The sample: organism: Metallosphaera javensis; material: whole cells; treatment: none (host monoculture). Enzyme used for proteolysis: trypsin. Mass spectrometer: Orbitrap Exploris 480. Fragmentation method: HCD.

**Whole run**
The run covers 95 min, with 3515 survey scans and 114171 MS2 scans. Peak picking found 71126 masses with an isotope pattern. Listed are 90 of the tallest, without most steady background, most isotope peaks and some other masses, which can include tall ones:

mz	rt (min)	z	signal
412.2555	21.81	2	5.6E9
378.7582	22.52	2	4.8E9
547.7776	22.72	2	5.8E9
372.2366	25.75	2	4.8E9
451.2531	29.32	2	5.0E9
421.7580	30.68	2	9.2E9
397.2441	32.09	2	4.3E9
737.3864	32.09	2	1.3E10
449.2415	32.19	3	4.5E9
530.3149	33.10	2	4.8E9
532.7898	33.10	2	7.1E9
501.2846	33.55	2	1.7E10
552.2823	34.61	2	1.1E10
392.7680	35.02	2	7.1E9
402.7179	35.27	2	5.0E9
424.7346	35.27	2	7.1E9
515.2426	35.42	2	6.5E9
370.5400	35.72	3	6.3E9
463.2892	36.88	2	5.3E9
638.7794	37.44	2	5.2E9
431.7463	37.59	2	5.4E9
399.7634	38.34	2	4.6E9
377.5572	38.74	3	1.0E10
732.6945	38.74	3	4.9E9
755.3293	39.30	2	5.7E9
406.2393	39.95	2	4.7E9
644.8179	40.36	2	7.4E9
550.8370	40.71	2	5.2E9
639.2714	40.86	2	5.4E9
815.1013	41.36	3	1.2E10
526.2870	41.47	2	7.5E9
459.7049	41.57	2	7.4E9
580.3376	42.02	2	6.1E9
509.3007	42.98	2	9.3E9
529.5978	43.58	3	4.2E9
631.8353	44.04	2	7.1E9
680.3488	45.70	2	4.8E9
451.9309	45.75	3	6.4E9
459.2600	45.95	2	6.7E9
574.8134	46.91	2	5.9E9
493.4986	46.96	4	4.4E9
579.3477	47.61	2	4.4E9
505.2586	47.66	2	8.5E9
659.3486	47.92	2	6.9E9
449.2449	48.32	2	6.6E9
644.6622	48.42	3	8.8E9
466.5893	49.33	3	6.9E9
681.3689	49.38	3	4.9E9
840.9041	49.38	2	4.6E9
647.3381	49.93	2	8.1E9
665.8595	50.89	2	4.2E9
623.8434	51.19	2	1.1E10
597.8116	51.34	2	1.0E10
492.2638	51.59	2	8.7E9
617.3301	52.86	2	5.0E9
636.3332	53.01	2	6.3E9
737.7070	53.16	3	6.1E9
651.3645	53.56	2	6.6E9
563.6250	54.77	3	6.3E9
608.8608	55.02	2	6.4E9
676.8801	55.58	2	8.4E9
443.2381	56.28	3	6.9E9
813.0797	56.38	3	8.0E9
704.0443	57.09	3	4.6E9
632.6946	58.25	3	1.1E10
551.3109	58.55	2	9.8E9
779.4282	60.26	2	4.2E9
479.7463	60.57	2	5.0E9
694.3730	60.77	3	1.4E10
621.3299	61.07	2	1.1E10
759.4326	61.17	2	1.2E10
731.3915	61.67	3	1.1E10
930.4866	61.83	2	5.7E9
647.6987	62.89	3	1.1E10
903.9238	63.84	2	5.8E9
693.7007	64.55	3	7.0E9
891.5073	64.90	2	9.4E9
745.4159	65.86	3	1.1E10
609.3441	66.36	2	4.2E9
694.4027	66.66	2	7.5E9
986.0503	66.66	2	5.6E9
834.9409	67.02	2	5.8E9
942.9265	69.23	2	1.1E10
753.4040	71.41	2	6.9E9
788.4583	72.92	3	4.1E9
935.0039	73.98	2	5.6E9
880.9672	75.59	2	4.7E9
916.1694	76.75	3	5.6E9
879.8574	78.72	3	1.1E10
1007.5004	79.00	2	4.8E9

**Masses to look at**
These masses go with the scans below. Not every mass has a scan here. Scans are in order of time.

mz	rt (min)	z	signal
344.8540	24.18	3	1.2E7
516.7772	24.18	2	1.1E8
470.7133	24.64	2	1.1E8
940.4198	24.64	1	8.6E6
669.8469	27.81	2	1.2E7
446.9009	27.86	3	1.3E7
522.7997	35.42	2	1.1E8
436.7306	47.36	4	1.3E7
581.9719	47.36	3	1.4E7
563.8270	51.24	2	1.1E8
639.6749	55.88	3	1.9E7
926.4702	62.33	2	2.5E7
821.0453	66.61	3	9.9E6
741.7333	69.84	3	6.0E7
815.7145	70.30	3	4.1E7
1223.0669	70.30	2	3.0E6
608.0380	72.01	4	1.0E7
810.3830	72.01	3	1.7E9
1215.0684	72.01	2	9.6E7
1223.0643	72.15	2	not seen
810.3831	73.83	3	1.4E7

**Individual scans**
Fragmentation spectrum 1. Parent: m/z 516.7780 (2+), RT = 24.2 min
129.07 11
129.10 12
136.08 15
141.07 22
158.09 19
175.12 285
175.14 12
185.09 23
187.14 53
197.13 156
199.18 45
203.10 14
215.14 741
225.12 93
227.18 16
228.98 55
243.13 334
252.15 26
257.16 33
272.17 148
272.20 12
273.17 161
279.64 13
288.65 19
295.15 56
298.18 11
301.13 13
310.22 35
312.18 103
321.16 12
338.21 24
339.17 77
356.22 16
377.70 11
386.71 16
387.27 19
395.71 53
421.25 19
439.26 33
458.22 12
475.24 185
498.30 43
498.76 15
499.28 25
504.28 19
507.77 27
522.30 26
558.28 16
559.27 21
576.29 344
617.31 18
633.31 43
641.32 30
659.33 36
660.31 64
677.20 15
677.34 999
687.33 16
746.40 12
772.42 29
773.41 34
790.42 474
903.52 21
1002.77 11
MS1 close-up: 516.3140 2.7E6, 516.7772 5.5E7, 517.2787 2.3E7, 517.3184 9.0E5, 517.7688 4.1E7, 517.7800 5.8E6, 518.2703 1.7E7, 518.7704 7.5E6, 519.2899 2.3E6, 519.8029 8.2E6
Sequences that fit:
1. ELITTYHR - very high, 99%
Ions assigned: 175.12 y1+; 312.18 y2+; 475.24 y3+; 576.29 y4+; 288.65 y4++; 677.34 y5+; 339.17 y5++; 790.42 y6+; 395.71 y6++; 243.13 b2+; 356.22 b3+; 158.09 y1-NH3+; 295.15 y2-NH3+; 458.22 y3-NH3+; 558.28 y4-H2O+; 559.27 y4-NH3+; 279.64 y4-H2O++; 659.33 y5-H2O+; 660.31 y5-NH3+; 772.42 y6-H2O+; 225.12 b2-H2O+; 338.21 b3-H2O+; 439.26 b4-H2O+; 215.14 a2+; 507.77 precursor-H2O++; 185.09 internal-TT-H2O; 199.18 internal-LI-CO; 203.10 internal-TT; 227.18 internal-LI; 136.08 imm Y

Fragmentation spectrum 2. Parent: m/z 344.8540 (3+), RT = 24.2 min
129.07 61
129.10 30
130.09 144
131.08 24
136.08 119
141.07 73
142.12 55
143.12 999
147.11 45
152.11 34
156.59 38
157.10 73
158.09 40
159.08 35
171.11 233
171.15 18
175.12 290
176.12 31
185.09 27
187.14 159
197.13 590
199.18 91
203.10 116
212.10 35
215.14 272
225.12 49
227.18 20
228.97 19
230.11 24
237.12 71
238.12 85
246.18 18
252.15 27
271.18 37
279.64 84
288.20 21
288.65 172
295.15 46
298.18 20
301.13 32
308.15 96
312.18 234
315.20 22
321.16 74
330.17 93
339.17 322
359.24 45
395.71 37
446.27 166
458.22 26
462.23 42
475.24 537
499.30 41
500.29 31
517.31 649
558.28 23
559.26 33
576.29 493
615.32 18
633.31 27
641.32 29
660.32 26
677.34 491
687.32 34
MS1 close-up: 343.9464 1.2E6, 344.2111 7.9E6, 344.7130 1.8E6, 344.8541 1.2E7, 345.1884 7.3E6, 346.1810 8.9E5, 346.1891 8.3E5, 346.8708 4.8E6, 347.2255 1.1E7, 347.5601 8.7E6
The same neutral mass as scan 1, at another charge and at about the same time. The peaks in common include that scan's y2+, y3+, y4+, y4++, y5+, y5++ and y6++.
Sequences that fit:
1. ELITTYHR - very high, 99%
Ions assigned: 312.18 y2+; 156.59 y2++; 475.24 y3+; 238.12 y3++; 576.29 y4+; 288.65 y4++; 677.34 y5+; 339.17 y5++; 395.71 y6++; 158.09 y1-NH3+; 295.15 y2-NH3+; 458.22 y3-NH3+; 558.28 y4-H2O+; 559.26 y4-NH3+; 279.64 y4-H2O++; 660.32 y5-NH3+; 330.17 y5-H2O++; 225.12 b2-H2O+; 215.14 a2+; 185.09 internal-TT-H2O; 199.18 internal-LI-CO; 203.10 internal-TT; 227.18 internal-LI; 301.13 internal-YH; 136.08 imm Y

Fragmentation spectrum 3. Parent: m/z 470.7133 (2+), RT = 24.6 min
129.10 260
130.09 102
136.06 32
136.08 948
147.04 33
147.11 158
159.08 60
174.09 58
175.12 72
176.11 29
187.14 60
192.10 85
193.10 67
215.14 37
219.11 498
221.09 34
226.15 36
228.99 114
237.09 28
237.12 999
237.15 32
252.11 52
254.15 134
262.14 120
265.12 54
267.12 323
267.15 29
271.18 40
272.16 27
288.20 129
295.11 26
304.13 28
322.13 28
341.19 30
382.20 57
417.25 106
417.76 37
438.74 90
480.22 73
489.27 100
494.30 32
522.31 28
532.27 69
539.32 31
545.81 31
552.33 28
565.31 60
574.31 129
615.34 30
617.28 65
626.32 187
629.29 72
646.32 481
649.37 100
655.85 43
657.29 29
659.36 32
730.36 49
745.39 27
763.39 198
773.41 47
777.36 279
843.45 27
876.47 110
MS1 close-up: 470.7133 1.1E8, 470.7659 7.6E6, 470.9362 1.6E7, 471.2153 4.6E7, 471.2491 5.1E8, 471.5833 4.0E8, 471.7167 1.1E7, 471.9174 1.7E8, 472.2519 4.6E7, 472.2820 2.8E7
Sequences that fit:
1. YMNDEIR - very high, 99%
Ions assigned: 175.12 y1+; 288.20 y2+; 417.25 y3+; 532.27 y4+; 646.32 y5+; 777.36 y6+; 295.11 b2+; 271.18 y2-NH3+; 629.29 y5-NH3+; 267.12 a2+; 136.08 imm Y
Probable co-eluting peptide: TYGTILHHNLDK [z=3] - 147.11 y1+; 262.14 y2+; 265.12 b2+; 489.27 y4+; 626.32 y5+; 763.39 y6+; 876.47 y7+

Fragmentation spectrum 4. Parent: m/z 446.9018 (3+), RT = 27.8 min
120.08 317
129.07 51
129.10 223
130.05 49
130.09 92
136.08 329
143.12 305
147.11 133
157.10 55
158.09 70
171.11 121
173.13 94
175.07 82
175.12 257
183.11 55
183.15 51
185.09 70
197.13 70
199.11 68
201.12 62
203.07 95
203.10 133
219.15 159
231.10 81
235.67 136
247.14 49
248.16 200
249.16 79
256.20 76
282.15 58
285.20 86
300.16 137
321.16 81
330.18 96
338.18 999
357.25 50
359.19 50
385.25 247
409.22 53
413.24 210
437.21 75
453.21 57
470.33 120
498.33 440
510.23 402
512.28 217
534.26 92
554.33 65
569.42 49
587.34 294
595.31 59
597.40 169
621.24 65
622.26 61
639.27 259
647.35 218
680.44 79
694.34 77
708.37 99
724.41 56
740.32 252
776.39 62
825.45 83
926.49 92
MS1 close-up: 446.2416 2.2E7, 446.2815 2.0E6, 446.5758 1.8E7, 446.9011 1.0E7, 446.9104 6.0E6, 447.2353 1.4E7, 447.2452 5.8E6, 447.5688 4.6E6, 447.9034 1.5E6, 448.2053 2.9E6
Sequences that fit:
1. DSIPTTHPIETK - very high, 99%
Ions assigned: 147.11 y1+; 248.16 y2+; 587.34 y5+; 724.41 y6+; 825.45 y7+; 926.49 y8+; 512.28 y9++; 203.07 b2+; 129.10 y1-H2O+; 130.09 y1-NH3+; 359.19 y3-H2O+; 175.07 a2+

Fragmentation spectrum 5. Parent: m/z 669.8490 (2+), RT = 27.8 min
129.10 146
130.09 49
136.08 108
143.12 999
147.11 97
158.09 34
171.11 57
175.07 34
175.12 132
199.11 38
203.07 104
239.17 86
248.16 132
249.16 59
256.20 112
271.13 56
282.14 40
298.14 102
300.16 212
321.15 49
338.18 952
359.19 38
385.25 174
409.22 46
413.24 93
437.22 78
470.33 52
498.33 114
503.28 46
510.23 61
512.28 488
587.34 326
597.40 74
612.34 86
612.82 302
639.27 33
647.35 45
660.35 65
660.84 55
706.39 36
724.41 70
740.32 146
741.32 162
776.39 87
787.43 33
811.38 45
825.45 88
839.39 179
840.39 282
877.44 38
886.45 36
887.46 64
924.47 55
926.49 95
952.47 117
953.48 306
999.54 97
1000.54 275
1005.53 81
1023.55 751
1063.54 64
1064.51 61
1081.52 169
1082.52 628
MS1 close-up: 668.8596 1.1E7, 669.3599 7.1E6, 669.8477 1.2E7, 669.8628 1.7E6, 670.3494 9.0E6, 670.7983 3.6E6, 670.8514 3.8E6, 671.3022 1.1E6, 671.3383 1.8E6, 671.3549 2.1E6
The same neutral mass as scan 4, at another charge and at about the same time. Recurring here: that scan's b2+, y1+, y2+, y5+, y6+, y7+, y8+ and y9++.
Sequences that fit:
1. DSIPTTHPIETK - very high, 99%
Ions assigned: 147.11 y1+; 248.16 y2+; 587.34 y5+; 724.41 y6+; 825.45 y7+; 926.49 y8+; 1023.55 y9+; 512.28 y9++; 612.34 y11++; 203.07 b2+; 129.10 y1-H2O+; 130.09 y1-NH3+; 359.19 y3-H2O+; 706.39 y6-H2O+; 1005.53 y9-H2O+; 503.28 y9-H2O++; 298.14 b3-H2O+; 175.07 a2+; 660.84 precursor-H2O++; 282.14 internal-PTT-H2O; 300.16 internal-PTT; 413.24 internal-IPTT; 437.22 internal-PTTH; 647.35 internal-PTTHPI

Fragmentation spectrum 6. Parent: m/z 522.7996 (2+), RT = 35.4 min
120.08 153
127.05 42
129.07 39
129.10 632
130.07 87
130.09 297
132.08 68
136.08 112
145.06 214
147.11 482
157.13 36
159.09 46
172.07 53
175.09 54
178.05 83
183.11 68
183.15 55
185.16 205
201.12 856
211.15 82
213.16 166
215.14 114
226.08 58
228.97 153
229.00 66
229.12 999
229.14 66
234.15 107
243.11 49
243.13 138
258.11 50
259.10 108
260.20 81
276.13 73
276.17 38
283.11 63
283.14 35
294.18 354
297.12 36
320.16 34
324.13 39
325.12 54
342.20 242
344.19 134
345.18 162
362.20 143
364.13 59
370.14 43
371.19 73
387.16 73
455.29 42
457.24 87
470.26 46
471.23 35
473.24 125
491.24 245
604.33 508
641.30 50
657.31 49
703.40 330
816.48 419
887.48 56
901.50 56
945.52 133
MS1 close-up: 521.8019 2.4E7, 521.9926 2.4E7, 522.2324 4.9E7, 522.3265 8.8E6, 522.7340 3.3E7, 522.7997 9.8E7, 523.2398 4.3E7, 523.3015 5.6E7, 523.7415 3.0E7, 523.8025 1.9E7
Sequences that fit:
1. VELVLEQSK - very high, 99%
Ions assigned: 147.11 y1+; 234.15 y2+; 362.20 y3+; 491.24 y4+; 604.33 y5+; 703.40 y6+; 816.48 y7+; 945.52 y8+; 229.12 b2+; 342.20 b3+; 129.10 y1-H2O+; 130.09 y1-NH3+; 344.19 y3-H2O+; 345.18 y3-NH3+; 473.24 y4-H2O+; 201.12 a2+; 185.16 internal-LV-CO; 213.16 internal-LV; 215.14 internal-EL-CO; 243.13 internal-EL; 258.11 internal-EQ; 371.19 internal-LEQ; 455.29 internal-ELVL; 470.26 internal-VLEQ

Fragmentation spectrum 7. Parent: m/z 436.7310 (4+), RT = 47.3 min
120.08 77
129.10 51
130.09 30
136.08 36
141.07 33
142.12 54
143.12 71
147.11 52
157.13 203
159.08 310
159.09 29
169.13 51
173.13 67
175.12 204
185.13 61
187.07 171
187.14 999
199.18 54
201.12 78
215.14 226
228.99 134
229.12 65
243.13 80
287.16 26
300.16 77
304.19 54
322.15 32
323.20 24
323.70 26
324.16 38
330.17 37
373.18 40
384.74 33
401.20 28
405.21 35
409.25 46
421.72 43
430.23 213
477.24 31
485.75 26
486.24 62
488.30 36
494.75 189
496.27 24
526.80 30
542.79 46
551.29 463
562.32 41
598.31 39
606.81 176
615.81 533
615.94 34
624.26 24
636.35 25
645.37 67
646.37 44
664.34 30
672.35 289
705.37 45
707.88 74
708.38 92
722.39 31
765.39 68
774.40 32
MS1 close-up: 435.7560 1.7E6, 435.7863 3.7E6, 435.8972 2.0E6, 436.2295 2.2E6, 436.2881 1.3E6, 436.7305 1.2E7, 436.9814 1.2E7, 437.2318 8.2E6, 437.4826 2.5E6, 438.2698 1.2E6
Sequences that fit:
1. TLDALEIEHDIYRR - very high, 99%
Ions assigned: 175.12 y1+; 304.19 y4++; 722.39 y5+; 430.23 y6++; 287.16 y6+++; 494.75 y7++; 551.29 y8++; 615.81 y9++; 672.35 y10++; 707.88 y11++; 765.39 y12++; 215.14 b2+; 330.17 b3+; 401.20 b4+; 705.37 y5-NH3+; 421.72 y6-NH3++; 485.75 y7-H2O++; 486.24 y7-NH3++; 542.79 y8-NH3++; 606.81 y9-H2O++; 496.27 b5-H2O+; 187.14 a2+; 157.13 internal-AL-CO; 159.08 internal-DA-CO; 185.13 internal-AL; 187.07 internal-DA; 201.12 internal-LD-CO; 229.12 internal-LD; 243.13 internal-LE; 300.16 internal-LDA; 136.08 imm Y; 708.38 y11++ iso1

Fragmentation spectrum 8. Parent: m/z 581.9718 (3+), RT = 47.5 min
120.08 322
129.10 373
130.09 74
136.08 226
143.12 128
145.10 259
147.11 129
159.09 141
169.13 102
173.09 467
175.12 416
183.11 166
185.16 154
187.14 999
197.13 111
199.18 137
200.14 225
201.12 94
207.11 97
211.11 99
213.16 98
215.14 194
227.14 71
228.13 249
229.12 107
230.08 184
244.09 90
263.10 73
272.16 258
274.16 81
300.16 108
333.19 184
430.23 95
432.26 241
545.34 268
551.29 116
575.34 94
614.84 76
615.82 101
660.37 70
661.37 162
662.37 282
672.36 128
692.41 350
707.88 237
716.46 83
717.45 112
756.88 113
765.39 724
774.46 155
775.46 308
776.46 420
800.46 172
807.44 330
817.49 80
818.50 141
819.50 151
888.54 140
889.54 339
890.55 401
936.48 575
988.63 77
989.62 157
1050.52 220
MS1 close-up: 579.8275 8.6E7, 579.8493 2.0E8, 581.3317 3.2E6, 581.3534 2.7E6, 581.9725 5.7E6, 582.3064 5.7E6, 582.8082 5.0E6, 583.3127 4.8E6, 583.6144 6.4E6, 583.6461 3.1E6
The same neutral mass as scan 7, at another charge and at about the same time. Shared peaks include that scan's b2+, y1+, y6++, y8++, y9++, y10++, y11++ and y12++.
Sequences that fit:
1. TLDALEIEHDIYRR - very high, 99%
Ions assigned: 175.12 y1+; 430.23 y6++; 551.29 y8++; 615.82 y9++; 672.36 y10++; 707.88 y11++; 765.39 y12++; 215.14 b2+; 756.88 y12-NH3++; 197.13 b2-H2O+; 187.14 a2+; 300.16 internal-LDA; 136.08 imm Y
Probable co-eluting peptide: LNEDFLVTGR [z=2] - 228.13 b2+; 333.19 y3+; 432.26 y4+; 545.34 y5+; 692.41 y6+; 807.44 y7+; 936.48 y8+; 1050.52 y9+

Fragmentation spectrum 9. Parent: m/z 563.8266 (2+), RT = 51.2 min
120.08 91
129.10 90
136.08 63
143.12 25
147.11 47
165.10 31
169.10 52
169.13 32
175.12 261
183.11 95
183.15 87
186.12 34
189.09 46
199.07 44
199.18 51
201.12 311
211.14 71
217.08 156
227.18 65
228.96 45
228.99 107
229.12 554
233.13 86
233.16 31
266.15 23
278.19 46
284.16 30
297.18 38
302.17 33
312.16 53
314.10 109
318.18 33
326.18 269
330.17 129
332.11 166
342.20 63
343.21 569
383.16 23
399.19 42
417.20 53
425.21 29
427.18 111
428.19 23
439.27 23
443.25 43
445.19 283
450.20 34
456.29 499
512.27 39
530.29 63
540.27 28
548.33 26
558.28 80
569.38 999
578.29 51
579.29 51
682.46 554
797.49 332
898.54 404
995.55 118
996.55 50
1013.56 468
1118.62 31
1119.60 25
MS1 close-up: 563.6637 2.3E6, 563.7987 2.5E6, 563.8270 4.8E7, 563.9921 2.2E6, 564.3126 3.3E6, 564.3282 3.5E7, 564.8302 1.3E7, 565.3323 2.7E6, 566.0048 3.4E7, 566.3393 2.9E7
Sequences that fit:
1. IDTDIIIPAR - very high, 99%
Ions assigned: 175.12 y1+; 343.21 y3+; 456.29 y4+; 569.38 y5+; 682.46 y6+; 797.49 y7+; 898.54 y8+; 1013.56 y9+; 229.12 b2+; 330.17 b3+; 445.19 b4+; 558.28 b5+; 326.18 y3-NH3+; 439.27 y4-NH3+; 995.55 y9-H2O+; 996.55 y9-NH3+; 312.16 b3-H2O+; 427.18 b4-H2O+; 540.27 b5-H2O+; 201.12 a2+; 302.17 a3+; 417.20 a4+; 530.29 a5+; 169.10 internal-PA; 183.15 internal-IP-CO; 189.09 internal-DT-CO; 199.07 internal-DT-H2O; 199.18 internal-II-CO; 211.14 internal-IP; 217.08 internal-DT; 227.18 internal-II; 314.10 internal-DTD-H2O; 332.11 internal-DTD; 342.20 internal-DII; 443.25 internal-TDII

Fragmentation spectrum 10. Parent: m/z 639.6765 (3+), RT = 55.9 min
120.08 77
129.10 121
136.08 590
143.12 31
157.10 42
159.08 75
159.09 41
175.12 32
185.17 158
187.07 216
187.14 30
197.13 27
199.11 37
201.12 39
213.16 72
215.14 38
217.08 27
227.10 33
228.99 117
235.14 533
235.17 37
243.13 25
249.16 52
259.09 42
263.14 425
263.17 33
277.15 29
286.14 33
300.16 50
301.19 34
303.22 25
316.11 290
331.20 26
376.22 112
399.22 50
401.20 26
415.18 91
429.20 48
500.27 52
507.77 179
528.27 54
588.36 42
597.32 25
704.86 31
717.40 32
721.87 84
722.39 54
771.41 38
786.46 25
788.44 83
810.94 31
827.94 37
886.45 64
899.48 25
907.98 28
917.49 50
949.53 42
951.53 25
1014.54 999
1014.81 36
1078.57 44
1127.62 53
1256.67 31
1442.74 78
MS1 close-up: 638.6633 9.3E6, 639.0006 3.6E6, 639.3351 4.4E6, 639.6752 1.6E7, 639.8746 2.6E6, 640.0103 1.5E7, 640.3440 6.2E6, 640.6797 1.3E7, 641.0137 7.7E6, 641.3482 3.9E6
Sequences that fit: none found

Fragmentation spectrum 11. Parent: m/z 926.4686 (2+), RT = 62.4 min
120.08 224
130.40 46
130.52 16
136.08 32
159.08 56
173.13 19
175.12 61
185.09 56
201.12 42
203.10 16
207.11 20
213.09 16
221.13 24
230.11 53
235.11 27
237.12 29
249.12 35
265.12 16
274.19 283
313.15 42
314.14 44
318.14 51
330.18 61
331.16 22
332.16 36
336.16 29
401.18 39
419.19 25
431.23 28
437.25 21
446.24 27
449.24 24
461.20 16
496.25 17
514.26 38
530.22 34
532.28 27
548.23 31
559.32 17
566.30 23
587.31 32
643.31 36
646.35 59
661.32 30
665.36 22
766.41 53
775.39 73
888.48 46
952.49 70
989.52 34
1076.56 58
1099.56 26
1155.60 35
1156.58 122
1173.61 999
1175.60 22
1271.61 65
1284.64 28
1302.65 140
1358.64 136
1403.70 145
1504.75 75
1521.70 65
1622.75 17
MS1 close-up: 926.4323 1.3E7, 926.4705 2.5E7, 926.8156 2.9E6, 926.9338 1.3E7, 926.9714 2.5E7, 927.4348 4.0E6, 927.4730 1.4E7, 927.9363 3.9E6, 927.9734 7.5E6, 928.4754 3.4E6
Sequences that fit: not identified

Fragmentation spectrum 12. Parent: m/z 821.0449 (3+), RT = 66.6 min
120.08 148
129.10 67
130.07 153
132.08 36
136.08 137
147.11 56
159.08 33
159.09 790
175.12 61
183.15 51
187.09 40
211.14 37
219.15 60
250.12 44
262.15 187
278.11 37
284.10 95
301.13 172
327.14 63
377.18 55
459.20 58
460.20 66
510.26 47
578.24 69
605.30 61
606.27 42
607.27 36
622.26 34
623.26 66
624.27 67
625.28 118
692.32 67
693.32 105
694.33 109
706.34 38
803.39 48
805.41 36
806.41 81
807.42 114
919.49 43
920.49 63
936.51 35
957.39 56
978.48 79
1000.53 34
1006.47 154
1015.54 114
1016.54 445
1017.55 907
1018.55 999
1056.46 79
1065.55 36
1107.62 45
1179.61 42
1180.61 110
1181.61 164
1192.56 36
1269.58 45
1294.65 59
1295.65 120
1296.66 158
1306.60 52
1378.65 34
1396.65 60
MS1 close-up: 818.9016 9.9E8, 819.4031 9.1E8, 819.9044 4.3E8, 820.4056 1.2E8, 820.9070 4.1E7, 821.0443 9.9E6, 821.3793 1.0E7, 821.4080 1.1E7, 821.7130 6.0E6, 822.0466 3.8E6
Sequences that fit:
1. RADYVTNWWNVVNW[Dioxidation]DYAEK - moderate, 75%
Ions assigned: 147.11 y1+; 510.26 y4+; 625.28 y5+; 957.39 y7+; 1056.46 y8+; 1269.58 y10+; 605.30 b5+; 706.34 b6+; 1006.47 b8+; 1192.56 b9+; 1306.60 b10+; 129.10 y1-H2O+; 607.27 y5-H2O+; 694.33 b11-H2O++; 978.48 a8+; 136.08 imm Y; 159.09 imm W

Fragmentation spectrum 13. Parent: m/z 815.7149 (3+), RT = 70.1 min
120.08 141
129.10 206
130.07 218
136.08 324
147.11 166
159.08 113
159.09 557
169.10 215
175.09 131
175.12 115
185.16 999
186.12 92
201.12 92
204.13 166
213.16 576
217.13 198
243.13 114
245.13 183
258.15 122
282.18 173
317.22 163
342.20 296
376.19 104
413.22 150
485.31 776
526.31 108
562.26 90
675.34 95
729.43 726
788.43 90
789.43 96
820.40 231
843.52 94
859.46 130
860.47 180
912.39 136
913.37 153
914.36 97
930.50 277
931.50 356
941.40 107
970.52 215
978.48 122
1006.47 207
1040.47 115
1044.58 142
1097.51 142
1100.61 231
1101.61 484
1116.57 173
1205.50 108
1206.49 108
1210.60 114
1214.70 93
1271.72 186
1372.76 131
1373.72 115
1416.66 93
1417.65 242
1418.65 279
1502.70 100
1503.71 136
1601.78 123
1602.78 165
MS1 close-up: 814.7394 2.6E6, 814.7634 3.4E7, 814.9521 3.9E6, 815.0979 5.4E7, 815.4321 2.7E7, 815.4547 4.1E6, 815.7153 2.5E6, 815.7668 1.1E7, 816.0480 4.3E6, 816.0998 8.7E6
Sequences that fit:
1. RADYVTNWWNVVNW[Oxidation]DYAEK - very low, 35%
Ions assigned: 147.11 y1+; 941.40 y7+; 1040.47 y8+; 820.40 b7+; 1006.47 b8+; 129.10 y1-H2O+; 258.15 y2-H2O+; 978.48 a8+; 136.08 imm Y; 159.09 imm W

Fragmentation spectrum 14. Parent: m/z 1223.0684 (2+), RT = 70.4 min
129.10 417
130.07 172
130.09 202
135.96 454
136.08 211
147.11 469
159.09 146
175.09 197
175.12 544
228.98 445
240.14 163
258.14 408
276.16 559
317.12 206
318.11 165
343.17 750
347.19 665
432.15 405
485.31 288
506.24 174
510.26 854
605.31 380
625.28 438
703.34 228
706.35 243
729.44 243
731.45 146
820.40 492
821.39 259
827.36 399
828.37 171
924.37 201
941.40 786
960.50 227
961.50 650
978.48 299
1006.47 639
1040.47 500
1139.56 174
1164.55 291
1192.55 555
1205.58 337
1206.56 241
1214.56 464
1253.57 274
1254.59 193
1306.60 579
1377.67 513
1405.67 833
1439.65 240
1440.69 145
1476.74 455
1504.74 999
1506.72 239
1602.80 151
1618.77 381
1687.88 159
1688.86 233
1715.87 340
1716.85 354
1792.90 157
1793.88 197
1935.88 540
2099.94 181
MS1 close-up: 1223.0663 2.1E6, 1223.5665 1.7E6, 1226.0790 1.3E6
Sequences that fit:
1. RADYVTNWWNVVNW[Oxidation]DYAEK - high, 90%
Ions assigned: 147.11 y1+; 276.16 y2+; 347.19 y3+; 510.26 y4+; 625.28 y5+; 827.36 y6+; 941.40 y7+; 1040.47 y8+; 1253.57 y10+; 1439.65 y11+; 343.17 b3+; 605.31 b5+; 706.35 b6+; 820.40 b7+; 1006.47 b8+; 1192.55 b9+; 1306.60 b10+; 1405.67 b11+; 703.34 b11++; 1504.74 b12+; 1618.77 b13+; 1935.88 b15+; 129.10 y1-H2O+; 130.09 y1-NH3+; 258.14 y2-H2O+; 924.37 y7-NH3+; 978.48 a8+; 1377.67 a11+; 1476.74 a12+; 1214.56 precursor-NH3++; 317.12 internal-NW[Oxidation]; 432.15 internal-NW[Oxidation]D; 136.08 imm Y; 159.09 imm W

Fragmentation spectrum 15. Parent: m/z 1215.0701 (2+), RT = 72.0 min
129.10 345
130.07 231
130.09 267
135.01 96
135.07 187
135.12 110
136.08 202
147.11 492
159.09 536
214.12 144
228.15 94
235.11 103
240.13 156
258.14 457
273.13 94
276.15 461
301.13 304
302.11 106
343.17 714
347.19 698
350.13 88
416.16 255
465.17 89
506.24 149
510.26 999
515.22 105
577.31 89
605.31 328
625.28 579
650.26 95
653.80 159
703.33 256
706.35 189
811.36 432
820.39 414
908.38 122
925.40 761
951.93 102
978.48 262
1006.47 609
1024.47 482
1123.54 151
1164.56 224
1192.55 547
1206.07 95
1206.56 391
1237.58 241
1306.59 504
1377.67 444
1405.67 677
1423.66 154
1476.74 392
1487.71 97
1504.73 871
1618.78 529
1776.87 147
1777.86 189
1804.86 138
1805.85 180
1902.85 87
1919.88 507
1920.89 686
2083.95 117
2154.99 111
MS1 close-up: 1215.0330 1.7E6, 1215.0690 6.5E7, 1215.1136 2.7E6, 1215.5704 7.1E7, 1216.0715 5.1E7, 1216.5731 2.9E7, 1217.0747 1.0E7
Against scan 14, the neutral mass is about 16.00 Da lighter. Recurring here: scan 14's b11++, b12+, b13+, y1+, y2+, y3+, y4+ and y5+. Shifted by that mass: scan 14's b15+ to 1919.88, y6+ to 811.36, y7+ to 925.40, y8+ to 1024.47, y10+ to 1237.58.
Sequences that fit:
1. RADYVTNWWNVVNWDYAEK - very high, 99%
Ions assigned: 147.11 y1+; 276.15 y2+; 347.19 y3+; 510.26 y4+; 625.28 y5+; 811.36 y6+; 925.40 y7+; 1024.47 y8+; 1123.54 y9+; 1237.58 y10+; 1423.66 y11+; 228.15 b2+; 343.17 b3+; 506.24 b4+; 605.31 b5+; 706.35 b6+; 820.39 b7+; 1006.47 b8+; 1192.55 b9+; 1306.59 b10+; 653.80 b10++; 1405.67 b11+; 703.33 b11++; 1504.73 b12+; 1618.78 b13+; 1804.86 b14+; 1919.88 b15+; 129.10 y1-H2O+; 130.09 y1-NH3+; 258.14 y2-H2O+; 908.38 y7-NH3+; 1487.71 b12-NH3+; 1902.85 b15-NH3+; 951.93 b15-NH3++; 577.31 a5+; 978.48 a8+; 1164.56 a9+; 1377.67 a11+; 1476.74 a12+; 1206.07 precursor-H2O++; 1206.56 precursor-NH3++; 214.12 internal-NV; 235.11 internal-YA; 273.13 internal-NW-CO; 301.13 internal-NW; 350.13 internal-ADY; 416.16 internal-NWD; 465.17 internal-WDY; 515.22 internal-VNWD; 136.08 imm Y; 159.09 imm W; 1805.85 b14+ iso1; 1920.89 b15+ iso1

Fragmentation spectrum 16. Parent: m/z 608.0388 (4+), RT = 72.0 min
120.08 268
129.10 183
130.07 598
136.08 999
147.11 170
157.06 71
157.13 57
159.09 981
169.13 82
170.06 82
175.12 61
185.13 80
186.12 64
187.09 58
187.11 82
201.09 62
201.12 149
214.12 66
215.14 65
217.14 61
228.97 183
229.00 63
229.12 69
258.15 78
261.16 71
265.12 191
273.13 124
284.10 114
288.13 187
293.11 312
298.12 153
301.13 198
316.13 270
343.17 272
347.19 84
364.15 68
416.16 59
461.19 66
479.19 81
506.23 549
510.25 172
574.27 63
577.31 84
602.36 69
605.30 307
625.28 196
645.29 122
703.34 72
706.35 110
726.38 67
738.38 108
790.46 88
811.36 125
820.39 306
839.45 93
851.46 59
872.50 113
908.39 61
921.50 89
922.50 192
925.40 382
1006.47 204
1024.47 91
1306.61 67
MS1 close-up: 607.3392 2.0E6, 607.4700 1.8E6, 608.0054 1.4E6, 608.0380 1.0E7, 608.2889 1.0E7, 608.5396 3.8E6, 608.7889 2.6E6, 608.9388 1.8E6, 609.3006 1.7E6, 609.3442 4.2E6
The same neutral mass as scan 15, at another charge and at about the same time. The peaks in common include scan 15's b11++, y1+, y3+, y4+, y5+, y6+, y7+ and y8+.
Sequences that fit:
1. RADYVTNWWNVVNWDYAEK - very high, 99%
Ions assigned: 147.11 y1+; 347.19 y3+; 510.25 y4+; 625.28 y5+; 811.36 y6+; 925.40 y7+; 1024.47 y8+; 343.17 b3+; 506.23 b4+; 605.30 b5+; 706.35 b6+; 820.39 b7+; 1006.47 b8+; 703.34 b11++; 129.10 y1-H2O+; 258.15 y2-H2O+; 645.29 b10-NH3++; 577.31 a5+; 186.12 internal-NV-CO; 201.09 internal-AE; 201.12 internal-VT; 214.12 internal-NV; 273.13 internal-NW-CO; 301.13 internal-NW; 364.15 internal-YAE; 416.16 internal-NWD; 136.08 imm Y; 159.09 imm W

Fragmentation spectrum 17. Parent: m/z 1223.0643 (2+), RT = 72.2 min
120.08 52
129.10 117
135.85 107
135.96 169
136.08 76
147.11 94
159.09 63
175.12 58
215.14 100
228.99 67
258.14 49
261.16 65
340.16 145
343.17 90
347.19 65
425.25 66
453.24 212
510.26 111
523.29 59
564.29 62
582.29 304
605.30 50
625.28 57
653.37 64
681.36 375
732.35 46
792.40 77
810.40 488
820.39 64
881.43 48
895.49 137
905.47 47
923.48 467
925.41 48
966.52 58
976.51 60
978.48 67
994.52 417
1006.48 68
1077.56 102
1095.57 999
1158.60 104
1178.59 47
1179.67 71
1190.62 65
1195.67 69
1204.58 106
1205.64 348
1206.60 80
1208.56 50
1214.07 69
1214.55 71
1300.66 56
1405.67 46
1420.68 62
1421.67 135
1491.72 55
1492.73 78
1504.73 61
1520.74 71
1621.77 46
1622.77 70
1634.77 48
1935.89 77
The same precursor as scan 14, but 2 min later. A modification may sit on another residue here, which would move the fragments between the two sites. The peaks in common include that scan's b5+, b7+, b8+, b15+, y1+, y3+, y4+ and y5+.
Sequences that fit:
1. RADYVTNWW[Oxidation]NVVNWDYAEK - moderate, 70%
Ions assigned: 147.11 y1+; 347.19 y3+; 510.26 y4+; 625.28 y5+; 925.41 y7+; 343.17 b3+; 605.30 b5+; 820.39 b7+; 1006.48 b8+; 1208.56 b9+; 1421.67 b11+; 1520.74 b12+; 1634.77 b13+; 1935.89 b15+; 129.10 y1-H2O+; 258.14 y2-H2O+; 792.40 a7+; 978.48 a8+; 1214.07 precursor-H2O++; 1214.55 precursor-NH3++; 136.08 imm Y; 159.09 imm W

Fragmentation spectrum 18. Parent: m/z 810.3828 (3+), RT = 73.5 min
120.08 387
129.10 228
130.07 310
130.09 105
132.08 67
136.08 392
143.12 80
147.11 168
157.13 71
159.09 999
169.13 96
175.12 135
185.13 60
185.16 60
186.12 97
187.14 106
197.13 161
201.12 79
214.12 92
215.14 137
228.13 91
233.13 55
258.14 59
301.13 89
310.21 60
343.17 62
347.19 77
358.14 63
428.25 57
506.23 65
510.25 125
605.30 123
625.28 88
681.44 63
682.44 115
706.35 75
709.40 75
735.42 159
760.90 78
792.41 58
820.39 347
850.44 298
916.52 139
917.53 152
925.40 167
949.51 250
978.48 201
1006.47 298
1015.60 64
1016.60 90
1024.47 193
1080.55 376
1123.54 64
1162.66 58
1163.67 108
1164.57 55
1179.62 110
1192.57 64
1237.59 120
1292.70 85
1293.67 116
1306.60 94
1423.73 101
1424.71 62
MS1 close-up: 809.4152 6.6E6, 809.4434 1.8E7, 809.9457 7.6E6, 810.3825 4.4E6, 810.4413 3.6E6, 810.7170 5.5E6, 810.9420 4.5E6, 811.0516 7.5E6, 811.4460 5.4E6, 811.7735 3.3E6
The same neutral mass as scan 16, in a different charge state, but 2 min later. The peaks in common include that scan's b7+, b8+, y1+, y3+, y4+, y5+, y7+ and y8+.
Sequences that fit:
1. RADYVTNWWNVVNWDYAEK - very high, 99%
Ions assigned: 147.11 y1+; 347.19 y3+; 510.25 y4+; 625.28 y5+; 925.40 y7+; 1024.47 y8+; 1123.54 y9+; 1237.59 y10+; 343.17 b3+; 605.30 b5+; 706.35 b6+; 820.39 b7+; 1006.47 b8+; 1306.60 b10+; 129.10 y1-H2O+; 130.09 y1-NH3+; 258.14 y2-H2O+; 978.48 a8+; 186.12 internal-NV-CO; 201.12 internal-VT; 214.12 internal-NV; 301.13 internal-NW; 136.08 imm Y; 159.09 imm W

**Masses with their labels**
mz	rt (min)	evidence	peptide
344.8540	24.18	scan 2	ELITTYHR
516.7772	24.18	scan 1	ELITTYHR
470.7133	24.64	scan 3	YMNDEIR
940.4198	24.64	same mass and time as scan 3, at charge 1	YMNDEIR
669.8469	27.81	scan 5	DSIPTTHPIETK
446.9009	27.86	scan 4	DSIPTTHPIETK
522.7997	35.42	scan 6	VELVLEQSK
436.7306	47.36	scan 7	TLDALEIEHDIYRR
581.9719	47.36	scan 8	TLDALEIEHDIYRR
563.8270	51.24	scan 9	IDTDIIIPAR
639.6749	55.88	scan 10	no label
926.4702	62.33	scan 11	no label
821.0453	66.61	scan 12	RADYVTNWWNVVNW[Dioxidation]DYAEK (uncertain)
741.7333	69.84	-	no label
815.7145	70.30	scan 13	RADYVTNWWNVVNW[Oxidation]DYAEK (only a guess)
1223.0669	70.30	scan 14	RADYVTNWWNVVNW[Oxidation]DYAEK
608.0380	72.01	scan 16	RADYVTNWWNVVNWDYAEK
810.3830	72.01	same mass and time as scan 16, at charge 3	RADYVTNWWNVVNWDYAEK
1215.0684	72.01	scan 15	RADYVTNWWNVVNWDYAEK
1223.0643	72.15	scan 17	RADYVTNWW[Oxidation]NVVNWDYAEK (uncertain)
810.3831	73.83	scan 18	RADYVTNWWNVVNWDYAEK